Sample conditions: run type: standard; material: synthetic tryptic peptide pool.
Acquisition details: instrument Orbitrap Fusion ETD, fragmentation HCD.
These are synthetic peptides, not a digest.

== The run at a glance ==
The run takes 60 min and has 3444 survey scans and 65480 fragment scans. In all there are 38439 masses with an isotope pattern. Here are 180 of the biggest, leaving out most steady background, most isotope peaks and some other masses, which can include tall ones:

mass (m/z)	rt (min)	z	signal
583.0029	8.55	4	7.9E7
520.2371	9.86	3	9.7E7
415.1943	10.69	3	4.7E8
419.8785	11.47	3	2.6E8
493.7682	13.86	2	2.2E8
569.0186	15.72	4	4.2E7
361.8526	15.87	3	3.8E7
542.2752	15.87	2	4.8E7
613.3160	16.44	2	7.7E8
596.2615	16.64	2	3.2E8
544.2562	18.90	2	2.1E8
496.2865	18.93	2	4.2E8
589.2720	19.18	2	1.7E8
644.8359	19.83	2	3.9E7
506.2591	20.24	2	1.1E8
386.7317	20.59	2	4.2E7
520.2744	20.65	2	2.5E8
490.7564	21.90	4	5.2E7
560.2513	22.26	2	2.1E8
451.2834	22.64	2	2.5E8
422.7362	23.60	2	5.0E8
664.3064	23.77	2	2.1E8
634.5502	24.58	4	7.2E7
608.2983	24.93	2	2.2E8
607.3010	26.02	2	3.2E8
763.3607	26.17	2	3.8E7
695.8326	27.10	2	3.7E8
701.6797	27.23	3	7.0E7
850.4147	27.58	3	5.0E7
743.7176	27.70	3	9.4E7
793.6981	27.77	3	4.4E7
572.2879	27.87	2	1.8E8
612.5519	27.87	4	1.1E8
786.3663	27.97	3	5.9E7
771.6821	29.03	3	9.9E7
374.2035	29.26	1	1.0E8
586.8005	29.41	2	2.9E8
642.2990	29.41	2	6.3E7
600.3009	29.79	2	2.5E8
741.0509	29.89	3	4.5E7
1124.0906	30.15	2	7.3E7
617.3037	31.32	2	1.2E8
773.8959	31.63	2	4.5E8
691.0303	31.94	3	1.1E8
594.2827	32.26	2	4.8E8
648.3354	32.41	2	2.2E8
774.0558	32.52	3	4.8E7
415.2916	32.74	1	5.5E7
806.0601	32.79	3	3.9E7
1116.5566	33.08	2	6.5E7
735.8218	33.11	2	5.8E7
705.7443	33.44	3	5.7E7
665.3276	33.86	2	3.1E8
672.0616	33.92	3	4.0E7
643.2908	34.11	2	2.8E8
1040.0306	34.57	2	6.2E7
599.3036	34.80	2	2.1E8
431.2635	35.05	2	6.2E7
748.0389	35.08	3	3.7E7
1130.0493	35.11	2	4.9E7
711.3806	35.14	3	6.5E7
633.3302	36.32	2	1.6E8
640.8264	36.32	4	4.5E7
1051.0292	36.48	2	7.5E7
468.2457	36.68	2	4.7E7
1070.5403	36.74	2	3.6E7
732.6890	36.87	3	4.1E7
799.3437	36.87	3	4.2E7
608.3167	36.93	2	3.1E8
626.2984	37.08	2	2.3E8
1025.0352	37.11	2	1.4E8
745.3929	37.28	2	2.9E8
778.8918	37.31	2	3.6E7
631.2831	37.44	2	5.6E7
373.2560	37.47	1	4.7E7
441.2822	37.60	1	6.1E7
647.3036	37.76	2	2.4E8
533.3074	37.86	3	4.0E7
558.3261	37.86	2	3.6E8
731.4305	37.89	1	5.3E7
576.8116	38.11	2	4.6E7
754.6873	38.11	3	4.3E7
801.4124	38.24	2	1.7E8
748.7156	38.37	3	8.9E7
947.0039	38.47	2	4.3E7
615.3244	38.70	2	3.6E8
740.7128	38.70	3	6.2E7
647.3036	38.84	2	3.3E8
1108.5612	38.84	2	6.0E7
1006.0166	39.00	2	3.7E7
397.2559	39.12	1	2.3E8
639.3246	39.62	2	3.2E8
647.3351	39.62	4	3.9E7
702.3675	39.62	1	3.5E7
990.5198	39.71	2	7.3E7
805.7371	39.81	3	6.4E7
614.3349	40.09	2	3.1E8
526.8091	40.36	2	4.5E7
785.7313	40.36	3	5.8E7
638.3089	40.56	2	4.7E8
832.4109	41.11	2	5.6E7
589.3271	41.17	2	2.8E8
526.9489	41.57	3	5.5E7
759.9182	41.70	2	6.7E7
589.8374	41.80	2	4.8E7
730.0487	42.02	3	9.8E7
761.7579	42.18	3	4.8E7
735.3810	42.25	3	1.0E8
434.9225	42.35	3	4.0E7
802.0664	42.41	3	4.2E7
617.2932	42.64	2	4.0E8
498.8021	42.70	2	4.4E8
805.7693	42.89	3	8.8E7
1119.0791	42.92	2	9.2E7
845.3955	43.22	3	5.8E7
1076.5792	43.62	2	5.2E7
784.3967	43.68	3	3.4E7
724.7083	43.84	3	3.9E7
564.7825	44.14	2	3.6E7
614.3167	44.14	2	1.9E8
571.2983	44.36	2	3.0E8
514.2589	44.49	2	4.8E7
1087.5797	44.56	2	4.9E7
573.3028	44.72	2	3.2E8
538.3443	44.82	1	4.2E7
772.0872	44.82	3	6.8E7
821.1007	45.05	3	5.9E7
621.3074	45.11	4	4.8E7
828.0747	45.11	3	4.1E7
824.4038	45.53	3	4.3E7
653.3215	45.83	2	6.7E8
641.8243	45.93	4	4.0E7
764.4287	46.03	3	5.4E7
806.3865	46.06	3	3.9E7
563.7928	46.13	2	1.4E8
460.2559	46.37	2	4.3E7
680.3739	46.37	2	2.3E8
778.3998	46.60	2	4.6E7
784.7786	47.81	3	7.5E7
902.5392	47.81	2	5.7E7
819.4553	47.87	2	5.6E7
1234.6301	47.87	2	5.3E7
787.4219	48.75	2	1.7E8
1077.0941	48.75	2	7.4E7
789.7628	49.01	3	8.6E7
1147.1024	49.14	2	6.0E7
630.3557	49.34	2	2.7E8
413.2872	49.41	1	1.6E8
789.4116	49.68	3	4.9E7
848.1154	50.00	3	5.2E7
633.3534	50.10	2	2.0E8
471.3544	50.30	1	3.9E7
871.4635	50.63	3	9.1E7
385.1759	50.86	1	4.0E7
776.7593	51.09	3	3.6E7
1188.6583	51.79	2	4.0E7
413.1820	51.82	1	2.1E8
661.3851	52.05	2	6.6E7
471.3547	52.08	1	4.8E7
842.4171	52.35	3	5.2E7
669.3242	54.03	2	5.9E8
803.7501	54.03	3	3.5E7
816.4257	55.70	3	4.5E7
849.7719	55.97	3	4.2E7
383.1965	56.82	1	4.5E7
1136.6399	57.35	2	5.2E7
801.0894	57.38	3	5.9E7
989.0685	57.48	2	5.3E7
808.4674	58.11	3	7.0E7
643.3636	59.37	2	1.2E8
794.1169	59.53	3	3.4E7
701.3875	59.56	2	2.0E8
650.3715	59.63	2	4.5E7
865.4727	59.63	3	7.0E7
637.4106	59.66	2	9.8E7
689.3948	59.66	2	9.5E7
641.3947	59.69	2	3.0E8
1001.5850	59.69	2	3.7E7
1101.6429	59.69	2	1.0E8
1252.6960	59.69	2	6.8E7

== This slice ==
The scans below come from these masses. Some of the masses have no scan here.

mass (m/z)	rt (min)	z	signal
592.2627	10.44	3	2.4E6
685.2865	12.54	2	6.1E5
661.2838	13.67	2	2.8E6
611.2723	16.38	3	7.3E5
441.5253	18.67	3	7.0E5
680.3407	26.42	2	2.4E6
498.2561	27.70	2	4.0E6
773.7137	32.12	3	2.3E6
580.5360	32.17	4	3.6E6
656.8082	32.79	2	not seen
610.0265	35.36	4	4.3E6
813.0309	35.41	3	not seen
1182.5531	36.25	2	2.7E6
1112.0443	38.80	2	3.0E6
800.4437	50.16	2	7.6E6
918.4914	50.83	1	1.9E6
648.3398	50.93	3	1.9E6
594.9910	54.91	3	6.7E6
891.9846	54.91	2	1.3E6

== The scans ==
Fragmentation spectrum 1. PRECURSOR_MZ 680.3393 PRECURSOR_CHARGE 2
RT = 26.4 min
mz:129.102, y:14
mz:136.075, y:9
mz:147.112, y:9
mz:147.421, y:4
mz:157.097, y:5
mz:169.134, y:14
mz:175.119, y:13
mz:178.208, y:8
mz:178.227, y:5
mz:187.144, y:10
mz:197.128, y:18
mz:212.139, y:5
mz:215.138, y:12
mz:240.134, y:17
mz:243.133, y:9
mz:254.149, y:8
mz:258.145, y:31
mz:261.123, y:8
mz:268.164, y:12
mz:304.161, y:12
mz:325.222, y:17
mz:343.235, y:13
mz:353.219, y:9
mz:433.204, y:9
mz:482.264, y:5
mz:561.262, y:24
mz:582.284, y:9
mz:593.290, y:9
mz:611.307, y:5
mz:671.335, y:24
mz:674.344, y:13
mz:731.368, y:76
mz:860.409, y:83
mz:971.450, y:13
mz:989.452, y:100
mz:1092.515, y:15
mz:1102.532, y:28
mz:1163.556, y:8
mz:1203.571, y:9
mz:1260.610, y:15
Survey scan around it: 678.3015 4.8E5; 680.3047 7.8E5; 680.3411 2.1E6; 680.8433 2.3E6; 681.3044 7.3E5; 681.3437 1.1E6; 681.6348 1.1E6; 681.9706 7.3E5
Best hit: VGTLEEGIQEER 99%
Peak labels: 989.452 y8, 860.409 y7, 731.368 y6, 258.145 b3, 1102.532 y9, 671.335 p-H2O^2, 561.262 y4, 197.128 internal TL-H2O, 240.134 b3-H2O, 1260.610 y11, 129.102 a2, 971.450 y8-H2O, 674.344 y5, 175.119 y1, 215.138 internal TL, 304.161 y2, 187.144 internal TL-CO, 433.204 y3, 353.219 b4-H2O, 243.133 internal LE, 593.290 y10-H2O^2, 157.097 b2, 482.264 b5-H2O, 611.307 b6-H2O

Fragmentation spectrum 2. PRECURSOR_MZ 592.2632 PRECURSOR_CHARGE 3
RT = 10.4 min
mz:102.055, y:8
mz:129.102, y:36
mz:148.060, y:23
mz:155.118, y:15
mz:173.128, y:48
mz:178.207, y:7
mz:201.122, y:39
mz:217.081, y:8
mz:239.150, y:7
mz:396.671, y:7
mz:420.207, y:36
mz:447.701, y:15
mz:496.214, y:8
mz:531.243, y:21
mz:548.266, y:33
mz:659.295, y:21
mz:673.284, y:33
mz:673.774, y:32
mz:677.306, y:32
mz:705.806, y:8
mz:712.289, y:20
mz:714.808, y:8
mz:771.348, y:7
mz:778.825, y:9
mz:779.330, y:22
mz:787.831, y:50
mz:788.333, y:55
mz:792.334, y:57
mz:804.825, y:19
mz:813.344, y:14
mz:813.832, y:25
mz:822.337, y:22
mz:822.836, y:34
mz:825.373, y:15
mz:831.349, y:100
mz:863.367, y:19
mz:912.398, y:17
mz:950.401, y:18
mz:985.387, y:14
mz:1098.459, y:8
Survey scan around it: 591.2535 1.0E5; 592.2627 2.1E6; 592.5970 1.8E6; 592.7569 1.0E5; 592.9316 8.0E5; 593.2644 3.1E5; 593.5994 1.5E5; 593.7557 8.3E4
Best hit: LSTQHEESADEQKGSE 99%
Peak labels: 831.349 y15^2, 792.334 y7, 788.333 y14^2 M+1, 787.831 y14^2, 173.128 a2, 201.122 b2, 420.207 y4, 822.836 y15-NH3^2, 673.284 y12^2, 548.266 y5, 677.306 y6, 673.774 y12^2 M+1, 148.060 y1, 822.337 y15-H2O^2, 531.243 y5-NH3, 659.295 y6-H2O, 863.367 y8, 950.401 y9, 912.398 b8, 825.373 b7, 447.701 b8-H2O^2, 778.825 y14-H2O^2, 102.055 Imm-E, 217.081 y2-H2O, 1098.459 b10, 496.214 internal TQHE, 396.671 y7^2

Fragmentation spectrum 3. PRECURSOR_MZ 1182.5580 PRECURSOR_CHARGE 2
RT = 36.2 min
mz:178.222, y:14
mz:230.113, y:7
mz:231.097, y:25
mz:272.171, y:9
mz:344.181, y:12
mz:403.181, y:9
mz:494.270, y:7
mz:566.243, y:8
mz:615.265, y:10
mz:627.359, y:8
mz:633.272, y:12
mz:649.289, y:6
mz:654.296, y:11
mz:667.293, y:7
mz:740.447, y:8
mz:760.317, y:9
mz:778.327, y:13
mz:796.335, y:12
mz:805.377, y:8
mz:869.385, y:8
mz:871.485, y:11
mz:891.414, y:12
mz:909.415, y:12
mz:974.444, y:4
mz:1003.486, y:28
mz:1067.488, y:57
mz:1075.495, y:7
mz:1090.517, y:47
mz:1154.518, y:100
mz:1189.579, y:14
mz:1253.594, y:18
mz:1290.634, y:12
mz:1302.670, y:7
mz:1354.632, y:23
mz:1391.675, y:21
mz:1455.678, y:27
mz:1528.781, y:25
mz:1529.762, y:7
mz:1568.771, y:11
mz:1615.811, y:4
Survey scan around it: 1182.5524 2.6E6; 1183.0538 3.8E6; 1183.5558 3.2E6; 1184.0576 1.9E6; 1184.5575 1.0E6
Best hit: TELSSDYLTTVSPTSQC(+57.02)SM(+15.99)LK 90%
Peak labels: 1154.518 y10, 1067.488 y9, 1090.517 y10-CH4SO, 1003.486 y9-CH4SO, 1455.678 y13, 231.097 b2, 1354.632 y12, 1391.675 y13-CH4SO, 1253.594 y11, 1189.579 y11-CH4SO, 778.327 b7-H2O, 1290.634 y12-CH4SO, 344.181 b3, 909.415 b8, 796.335 b7, 891.414 b8-H2O, 633.272 b6, 654.296 y5, 1568.771 y14, 615.265 b6-H2O, 403.181 internal LSSD, 805.377 y7-CH4SO, 869.385 y7, 494.270 y4

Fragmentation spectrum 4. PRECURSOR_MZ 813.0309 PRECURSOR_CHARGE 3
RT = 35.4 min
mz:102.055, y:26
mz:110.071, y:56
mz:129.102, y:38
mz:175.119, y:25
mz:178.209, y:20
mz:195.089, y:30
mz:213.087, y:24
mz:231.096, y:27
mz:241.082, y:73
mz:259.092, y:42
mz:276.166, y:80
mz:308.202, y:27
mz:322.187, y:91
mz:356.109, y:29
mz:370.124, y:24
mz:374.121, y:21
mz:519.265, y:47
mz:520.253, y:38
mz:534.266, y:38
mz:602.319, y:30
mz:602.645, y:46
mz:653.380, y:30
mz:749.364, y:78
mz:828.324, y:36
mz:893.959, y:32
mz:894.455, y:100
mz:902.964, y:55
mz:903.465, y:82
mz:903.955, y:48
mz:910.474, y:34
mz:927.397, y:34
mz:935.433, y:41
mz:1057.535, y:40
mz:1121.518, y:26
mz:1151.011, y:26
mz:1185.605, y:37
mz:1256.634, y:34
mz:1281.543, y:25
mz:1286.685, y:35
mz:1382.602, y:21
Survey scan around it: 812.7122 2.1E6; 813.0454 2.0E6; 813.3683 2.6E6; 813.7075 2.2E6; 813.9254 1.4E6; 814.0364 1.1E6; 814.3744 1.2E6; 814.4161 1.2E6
Best hit: HGLSGSC(+57.02)EVKTC(+57.02)WWSQPDFR 99%
Peak labels: 322.187 y2, 749.364 y6, 110.071 Imm-H, 935.433 y7, 534.266 y4, 828.324 b8, 927.397 b9, 195.089 b2, 102.055 Imm-E, 1121.518 y8, 175.119 y1, 1281.543 y9, 1382.602 y10

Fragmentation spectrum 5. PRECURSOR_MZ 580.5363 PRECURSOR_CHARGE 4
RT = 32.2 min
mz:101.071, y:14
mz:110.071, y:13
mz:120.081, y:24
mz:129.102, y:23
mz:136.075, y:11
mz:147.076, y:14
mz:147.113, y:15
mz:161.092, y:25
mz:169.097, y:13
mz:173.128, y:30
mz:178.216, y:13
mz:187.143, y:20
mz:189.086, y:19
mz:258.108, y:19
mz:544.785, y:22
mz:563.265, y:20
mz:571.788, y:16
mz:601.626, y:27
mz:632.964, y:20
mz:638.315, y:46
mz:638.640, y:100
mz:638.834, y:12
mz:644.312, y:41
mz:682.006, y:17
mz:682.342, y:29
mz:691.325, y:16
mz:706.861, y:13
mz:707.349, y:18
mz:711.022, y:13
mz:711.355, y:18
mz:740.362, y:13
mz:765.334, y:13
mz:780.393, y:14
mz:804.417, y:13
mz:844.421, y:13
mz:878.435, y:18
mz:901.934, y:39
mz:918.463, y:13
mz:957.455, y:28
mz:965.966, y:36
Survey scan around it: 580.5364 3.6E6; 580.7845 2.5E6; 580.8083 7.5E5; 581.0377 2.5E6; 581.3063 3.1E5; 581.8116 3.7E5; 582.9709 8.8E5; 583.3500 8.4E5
Best hit: SSTIQDQFHSAAKNLQAESEK 99%
Peak labels: 644.312 y17^3, 901.934 y16^2, 965.966 y17^2, 957.455 y17-NH3^2, 601.626 y16^3, 161.092 internal ST-CO, 120.081 Imm-F, 129.102 y1-H2O, 563.265 y5, 189.086 internal ST, 258.108 b3-H2O, 691.325 y6, 147.113 y1, 147.076 a2, 780.393 y14^2, 101.071 Imm-Q, 804.417 y7, 110.071 Imm-H, 706.861 y13^2, 844.421 y15^2

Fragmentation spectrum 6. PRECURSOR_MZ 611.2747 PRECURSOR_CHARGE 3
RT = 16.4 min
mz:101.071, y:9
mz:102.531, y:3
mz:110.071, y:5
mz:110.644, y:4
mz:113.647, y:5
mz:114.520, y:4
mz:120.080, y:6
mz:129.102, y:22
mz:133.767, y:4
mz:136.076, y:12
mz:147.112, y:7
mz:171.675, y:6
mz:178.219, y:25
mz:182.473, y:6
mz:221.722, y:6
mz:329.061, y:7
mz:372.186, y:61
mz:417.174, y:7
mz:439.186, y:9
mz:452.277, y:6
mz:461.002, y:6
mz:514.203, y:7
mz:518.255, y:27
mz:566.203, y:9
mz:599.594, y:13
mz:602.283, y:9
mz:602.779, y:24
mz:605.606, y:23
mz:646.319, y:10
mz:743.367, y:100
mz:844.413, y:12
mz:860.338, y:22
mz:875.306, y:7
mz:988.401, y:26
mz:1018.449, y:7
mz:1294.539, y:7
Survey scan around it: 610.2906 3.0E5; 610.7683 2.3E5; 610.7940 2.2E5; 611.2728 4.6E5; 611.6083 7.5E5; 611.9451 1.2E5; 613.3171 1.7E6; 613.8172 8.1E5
Best hit: IDDHTDYQTPQGENAK 90%
Peak labels: 743.367 y7, 372.186 y7^2, 518.255 y5, 988.401 b8, 129.102 y1-H2O, 860.338 b7, 136.076 Imm-Y, 844.413 y8, 646.319 y6, 101.071 Imm-Q, 147.112 y1, 110.071 Imm-H

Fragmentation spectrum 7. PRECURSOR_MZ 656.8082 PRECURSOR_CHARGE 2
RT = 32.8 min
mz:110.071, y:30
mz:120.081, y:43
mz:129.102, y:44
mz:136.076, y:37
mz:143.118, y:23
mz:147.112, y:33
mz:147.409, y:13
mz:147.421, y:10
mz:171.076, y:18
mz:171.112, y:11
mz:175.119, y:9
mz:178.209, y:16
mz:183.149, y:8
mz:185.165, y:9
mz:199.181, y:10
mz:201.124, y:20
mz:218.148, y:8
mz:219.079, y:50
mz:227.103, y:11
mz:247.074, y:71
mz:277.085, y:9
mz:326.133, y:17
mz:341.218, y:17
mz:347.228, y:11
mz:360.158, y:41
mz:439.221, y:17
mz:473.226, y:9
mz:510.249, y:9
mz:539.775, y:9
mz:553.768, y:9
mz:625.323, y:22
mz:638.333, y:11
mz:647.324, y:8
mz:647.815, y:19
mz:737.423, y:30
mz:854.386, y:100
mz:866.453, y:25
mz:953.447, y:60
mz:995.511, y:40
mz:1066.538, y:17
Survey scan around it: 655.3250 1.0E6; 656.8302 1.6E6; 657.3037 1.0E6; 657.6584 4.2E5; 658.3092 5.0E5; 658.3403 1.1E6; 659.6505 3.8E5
Best hit: DMLVSQESFEK 99%
Peak labels: 854.386 y7, 247.074 b2, 953.447 y8, 219.079 a2, 129.102 y1-H2O, 120.081 Imm-F, 360.158 b3, 147.112 y1, 1066.538 y9, 510.249 y4

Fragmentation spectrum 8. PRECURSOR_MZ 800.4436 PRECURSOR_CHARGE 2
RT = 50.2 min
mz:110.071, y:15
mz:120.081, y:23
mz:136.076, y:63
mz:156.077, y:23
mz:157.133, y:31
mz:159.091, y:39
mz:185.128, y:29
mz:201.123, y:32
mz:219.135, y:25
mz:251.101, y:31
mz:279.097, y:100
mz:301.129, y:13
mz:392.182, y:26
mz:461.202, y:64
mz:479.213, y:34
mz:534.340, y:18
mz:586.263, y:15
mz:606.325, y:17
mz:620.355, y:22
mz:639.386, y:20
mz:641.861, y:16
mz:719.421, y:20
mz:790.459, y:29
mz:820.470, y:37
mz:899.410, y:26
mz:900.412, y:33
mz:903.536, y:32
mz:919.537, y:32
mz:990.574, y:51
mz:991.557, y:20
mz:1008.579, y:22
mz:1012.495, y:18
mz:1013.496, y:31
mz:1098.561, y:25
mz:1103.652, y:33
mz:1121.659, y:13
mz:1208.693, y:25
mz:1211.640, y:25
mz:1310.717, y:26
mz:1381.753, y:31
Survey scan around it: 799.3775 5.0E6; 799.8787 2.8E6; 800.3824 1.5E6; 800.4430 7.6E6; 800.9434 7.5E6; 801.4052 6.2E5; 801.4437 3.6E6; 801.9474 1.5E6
Best hit: YDISIQQLHLVALS 99%
Peak labels: 279.097 b2, 461.202 b4-H2O, 136.076 Imm-Y, 990.574 y9-H2O, 479.213 b4, 1103.652 y10-H2O, 201.123 y2-H2O, 1381.753 b12, 251.101 a2, 157.133 internal AL-CO, 185.128 internal AL, 1310.717 b11, 392.182 b3, 1208.693 y11, 1211.640 b10, 219.135 y2, 1098.561 b9, 1008.579 y9, 991.557 y9-NH3, 639.386 y6, 606.325 b10^2, 110.071 Imm-H, 1121.659 y10

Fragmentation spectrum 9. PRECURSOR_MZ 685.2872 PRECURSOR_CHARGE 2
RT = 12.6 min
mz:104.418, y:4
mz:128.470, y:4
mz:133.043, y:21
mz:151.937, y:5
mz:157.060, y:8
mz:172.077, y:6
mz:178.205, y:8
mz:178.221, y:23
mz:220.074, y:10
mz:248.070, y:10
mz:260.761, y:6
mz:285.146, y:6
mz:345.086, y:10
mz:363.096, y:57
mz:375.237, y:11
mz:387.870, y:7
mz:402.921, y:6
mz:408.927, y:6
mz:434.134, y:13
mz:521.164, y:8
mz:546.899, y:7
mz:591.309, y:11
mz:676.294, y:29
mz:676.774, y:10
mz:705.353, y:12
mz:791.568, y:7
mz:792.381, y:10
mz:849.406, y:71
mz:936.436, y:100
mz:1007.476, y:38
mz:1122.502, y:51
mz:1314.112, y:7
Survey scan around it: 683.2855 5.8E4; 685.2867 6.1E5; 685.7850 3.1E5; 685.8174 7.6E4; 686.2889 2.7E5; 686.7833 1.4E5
Best hit: C(+57.02)SDASGSNSESLR 99%
Peak labels: 936.436 y9, 849.406 y8, 363.096 b3, 1122.502 y11, 1007.476 y10, 133.043 a1, 434.134 b4, 705.353 y6, 591.309 y5, 375.237 y3, 345.086 b3-H2O, 676.774 p-NH3^2, 220.074 a2, 248.070 b2, 792.381 y7, 521.164 b5

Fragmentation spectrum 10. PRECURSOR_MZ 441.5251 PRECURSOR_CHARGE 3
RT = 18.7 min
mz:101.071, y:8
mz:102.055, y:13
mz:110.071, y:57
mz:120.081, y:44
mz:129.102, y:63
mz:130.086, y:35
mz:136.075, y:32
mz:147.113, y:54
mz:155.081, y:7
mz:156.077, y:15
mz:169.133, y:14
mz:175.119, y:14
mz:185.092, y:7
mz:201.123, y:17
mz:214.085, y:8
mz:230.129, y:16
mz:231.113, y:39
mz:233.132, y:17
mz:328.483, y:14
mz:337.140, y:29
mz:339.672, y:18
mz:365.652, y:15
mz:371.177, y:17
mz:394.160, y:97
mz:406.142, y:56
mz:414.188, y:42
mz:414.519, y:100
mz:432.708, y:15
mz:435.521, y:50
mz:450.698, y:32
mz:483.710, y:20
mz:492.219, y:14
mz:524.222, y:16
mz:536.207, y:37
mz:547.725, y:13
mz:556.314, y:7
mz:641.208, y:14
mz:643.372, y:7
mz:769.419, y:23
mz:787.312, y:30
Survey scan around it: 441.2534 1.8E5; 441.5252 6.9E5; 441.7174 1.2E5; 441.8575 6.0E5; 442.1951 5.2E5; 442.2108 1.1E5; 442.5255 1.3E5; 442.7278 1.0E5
Best hit: QFM(+15.99)IGGHC(+57.02)NDK 99%
Peak labels: 394.160 y7^2, 129.102 y1-H2O, 110.071 Imm-H, 406.142 b3-NH3, 147.113 y1, 435.521 p-H2O^3, 120.081 Imm-F, 536.207 y4, 130.086 y1-NH3, 450.698 y8^2, 787.312 y7, 337.140 y5^2, 524.222 y9^2, 365.652 y6^2, 492.219 y9-CH4SO^2, 101.071 a1

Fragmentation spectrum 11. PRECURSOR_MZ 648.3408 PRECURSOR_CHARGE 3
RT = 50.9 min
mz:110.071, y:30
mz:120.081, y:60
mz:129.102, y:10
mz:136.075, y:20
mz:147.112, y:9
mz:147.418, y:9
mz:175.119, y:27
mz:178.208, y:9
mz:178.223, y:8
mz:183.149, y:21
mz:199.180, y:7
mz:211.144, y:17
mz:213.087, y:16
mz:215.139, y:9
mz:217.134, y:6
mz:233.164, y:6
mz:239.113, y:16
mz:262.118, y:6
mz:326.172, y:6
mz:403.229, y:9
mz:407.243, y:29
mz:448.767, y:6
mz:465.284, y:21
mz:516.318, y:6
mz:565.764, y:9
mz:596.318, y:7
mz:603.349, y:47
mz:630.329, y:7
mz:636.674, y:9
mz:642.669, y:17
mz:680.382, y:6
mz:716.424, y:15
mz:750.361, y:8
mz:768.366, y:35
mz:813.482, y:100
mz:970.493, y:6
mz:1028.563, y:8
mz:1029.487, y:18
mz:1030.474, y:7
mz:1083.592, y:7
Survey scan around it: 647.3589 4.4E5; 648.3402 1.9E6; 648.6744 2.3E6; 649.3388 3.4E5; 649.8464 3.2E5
Best hit: HTLIMGDFNTPLSILDR 99%
Peak labels: 813.482 y7, 120.081 Imm-F, 603.349 y5, 768.366 b7, 110.071 Imm-H, 407.243 y7^2, 175.119 y1, 183.149 internal PL-CO, 465.284 b4, 1029.487 b9, 642.669 p-NH3^3, 211.144 internal PL, 239.113 b2, 716.424 y6, 403.229 y3, 215.139 internal TL, 565.764 b10^2, 750.361 b7-H2O, 1028.563 y9, 596.318 b5, 1030.474 b9 M+1, 516.318 y4, 262.118 internal FN, 448.767 y8-H2O^2

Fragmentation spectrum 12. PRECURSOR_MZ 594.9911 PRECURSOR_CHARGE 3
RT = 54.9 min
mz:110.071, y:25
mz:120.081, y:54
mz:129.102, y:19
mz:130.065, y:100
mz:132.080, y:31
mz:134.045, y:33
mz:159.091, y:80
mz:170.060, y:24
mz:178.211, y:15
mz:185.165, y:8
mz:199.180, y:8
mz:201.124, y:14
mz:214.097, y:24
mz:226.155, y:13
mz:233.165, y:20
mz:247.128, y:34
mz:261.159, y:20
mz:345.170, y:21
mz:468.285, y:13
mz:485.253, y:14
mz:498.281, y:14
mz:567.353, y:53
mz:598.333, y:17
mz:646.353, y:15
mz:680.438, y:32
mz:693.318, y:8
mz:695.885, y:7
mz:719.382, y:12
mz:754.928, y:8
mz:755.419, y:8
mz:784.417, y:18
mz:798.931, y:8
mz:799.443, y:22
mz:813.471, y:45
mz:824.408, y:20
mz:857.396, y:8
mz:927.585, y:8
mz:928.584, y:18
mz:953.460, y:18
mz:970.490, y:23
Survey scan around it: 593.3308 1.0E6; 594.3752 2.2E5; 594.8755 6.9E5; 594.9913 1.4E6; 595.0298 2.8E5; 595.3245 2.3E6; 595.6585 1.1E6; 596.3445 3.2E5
Best hit: WWSLHFLPKLEVLD 99%
Peak labels: 159.091 Imm-W, 120.081 Imm-F, 567.353 internal PKLEV, 813.471 y7, 247.128 y2, 134.045 y1, 680.438 internal PKLEVL, 110.071 Imm-H, 970.490 b7, 345.170 a2, 261.159 internal FL, 233.165 internal FL-CO, 598.333 b9^2, 646.353 b10-NH3^2, 201.124 internal SL, 485.253 internal SLHF, 226.155 internal PK, 468.285 internal PKLE, 719.382 b11^2, 857.396 b6, 798.931 y13^2

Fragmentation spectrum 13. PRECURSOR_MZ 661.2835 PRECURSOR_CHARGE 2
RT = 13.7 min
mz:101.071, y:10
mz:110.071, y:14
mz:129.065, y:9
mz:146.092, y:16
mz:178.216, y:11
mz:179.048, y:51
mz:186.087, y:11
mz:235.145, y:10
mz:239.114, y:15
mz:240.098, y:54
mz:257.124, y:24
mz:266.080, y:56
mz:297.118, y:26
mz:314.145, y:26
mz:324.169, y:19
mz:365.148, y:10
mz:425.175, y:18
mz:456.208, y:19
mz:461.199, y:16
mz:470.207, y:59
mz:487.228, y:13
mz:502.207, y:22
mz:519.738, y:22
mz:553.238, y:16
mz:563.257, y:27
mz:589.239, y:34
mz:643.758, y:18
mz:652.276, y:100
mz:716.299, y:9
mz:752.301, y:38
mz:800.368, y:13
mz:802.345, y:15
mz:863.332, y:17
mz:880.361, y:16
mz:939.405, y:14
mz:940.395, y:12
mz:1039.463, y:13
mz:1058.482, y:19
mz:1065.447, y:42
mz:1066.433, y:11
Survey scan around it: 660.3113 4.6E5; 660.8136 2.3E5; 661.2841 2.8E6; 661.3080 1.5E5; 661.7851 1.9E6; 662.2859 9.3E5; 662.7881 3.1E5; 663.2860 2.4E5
Best hit: QQGQQYSHVSC(+57.02) 99%
Peak labels: 652.276 p-H2O^2, 470.207 b8-H2O^2, 266.080 y2, 240.098 b2-NH3, 179.048 y1, 1065.447 y9, 752.301 y6, 589.239 y5, 563.257 b10-H2O^2, 297.118 b3-NH3, 314.145 b3, 257.124 b2, 519.738 b9-H2O^2, 502.207 y4, 324.169 internal SHV, 425.175 b4-NH3, 863.332 y7-NH3, 553.238 b5-NH3, 880.361 y7, 802.345 b7-H2O, 239.114 b2-H2O, 939.405 b8-H2O, 110.071 Imm-H, 1039.463 b9-NH3, 487.228 internal YSHV, 940.395 b8-NH3, 1066.433 y9 M+1, 186.087 internal QG, 101.071 a1, 365.148 y3, 716.299 b6-NH3

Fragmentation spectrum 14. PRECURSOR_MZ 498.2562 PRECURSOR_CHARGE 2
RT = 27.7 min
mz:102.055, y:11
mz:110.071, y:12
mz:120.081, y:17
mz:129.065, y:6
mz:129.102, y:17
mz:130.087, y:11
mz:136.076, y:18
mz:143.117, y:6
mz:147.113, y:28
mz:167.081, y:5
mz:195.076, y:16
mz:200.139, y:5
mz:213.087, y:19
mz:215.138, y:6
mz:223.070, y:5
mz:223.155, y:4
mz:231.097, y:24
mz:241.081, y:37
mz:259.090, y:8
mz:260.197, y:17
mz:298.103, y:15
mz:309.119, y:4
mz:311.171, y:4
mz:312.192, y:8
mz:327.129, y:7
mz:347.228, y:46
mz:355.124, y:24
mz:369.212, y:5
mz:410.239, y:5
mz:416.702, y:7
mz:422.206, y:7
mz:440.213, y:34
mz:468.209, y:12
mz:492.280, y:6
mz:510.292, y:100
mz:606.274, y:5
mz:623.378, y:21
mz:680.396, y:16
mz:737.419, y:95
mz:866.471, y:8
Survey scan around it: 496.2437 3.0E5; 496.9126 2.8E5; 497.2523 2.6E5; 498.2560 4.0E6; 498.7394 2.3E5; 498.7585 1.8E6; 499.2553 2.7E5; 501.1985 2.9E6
Best hit: EEGGIYSLK 99%
Peak labels: 510.292 y4, 737.419 y7, 347.228 y3, 241.081 b2-H2O, 147.113 y1, 355.124 b4-H2O, 231.097 a2, 623.378 y5, 136.076 Imm-Y, 260.197 y2, 129.102 y1-H2O, 680.396 y6, 298.103 b3-H2O, 468.209 b5-H2O, 102.055 a1, 130.087 y1-NH3, 312.192 y5^2, 259.090 b2, 866.471 y8, 492.280 y4-H2O, 369.212 y7^2

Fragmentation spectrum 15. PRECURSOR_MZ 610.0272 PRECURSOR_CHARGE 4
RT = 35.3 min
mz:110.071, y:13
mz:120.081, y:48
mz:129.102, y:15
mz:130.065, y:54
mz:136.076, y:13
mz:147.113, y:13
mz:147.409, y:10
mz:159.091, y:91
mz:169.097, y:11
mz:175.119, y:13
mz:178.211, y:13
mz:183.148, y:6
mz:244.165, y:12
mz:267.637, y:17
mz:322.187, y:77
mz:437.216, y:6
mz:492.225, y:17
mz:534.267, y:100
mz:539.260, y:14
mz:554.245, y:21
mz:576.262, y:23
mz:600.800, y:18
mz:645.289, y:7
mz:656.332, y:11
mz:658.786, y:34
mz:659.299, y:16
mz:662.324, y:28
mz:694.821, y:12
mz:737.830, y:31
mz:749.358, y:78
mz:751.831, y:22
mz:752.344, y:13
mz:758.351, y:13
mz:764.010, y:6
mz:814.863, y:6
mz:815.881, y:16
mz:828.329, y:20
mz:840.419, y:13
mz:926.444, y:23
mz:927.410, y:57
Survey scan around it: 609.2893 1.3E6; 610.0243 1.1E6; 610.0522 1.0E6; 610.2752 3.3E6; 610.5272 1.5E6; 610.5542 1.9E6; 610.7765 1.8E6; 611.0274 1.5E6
The same neutral mass as scan 4, in a different charge state and at about the same time. Recurring here: that scan's b8, b9, y1, y2, y4 and y6.
Best hit: HGLSGSC(+57.02)EVKTC(+57.02)WWSQPDFR 99%
Peak labels: 534.267 y4, 159.091 Imm-W, 749.358 y6, 322.187 y2, 927.410 b9, 120.081 Imm-F, 658.786 b12^2, 662.324 y5, 576.262 internal KTC(+57.02)W, 751.831 b13^2, 828.329 b8, 267.637 y4^2, 539.260 b6, 110.071 Imm-H, 175.119 y1, 752.344 b13^2 M+1, 437.216 y3

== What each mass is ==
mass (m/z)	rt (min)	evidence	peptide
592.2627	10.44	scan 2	LSTQHEESADEQKGSE
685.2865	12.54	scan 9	C(+57.02)SDASGSNSESLR
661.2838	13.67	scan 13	QQGQQYSHVSC(+57.02)
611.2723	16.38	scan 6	IDDHTDYQTPQGENAK
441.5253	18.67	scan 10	QFM(+15.99)IGGHC(+57.02)NDK
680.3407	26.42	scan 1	VGTLEEGIQEER
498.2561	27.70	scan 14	EEGGIYSLK
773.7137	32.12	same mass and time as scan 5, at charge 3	SSTIQDQFHSAAKNLQAESEK
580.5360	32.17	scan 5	SSTIQDQFHSAAKNLQAESEK
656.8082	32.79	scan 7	DMLVSQESFEK
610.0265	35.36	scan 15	HGLSGSC(+57.02)EVKTC(+57.02)WWSQPDFR
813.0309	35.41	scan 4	HGLSGSC(+57.02)EVKTC(+57.02)WWSQPDFR
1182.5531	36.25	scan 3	TELSSDYLTTVSPTSQC(+57.02)SM(+15.99)LK
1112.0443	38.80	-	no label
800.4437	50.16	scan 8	YDISIQQLHLVALS
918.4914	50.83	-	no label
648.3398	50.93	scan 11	HTLIMGDFNTPLSILDR
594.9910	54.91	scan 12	WWSLHFLPKLEVLD
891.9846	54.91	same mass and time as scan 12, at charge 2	WWSLHFLPKLEVLD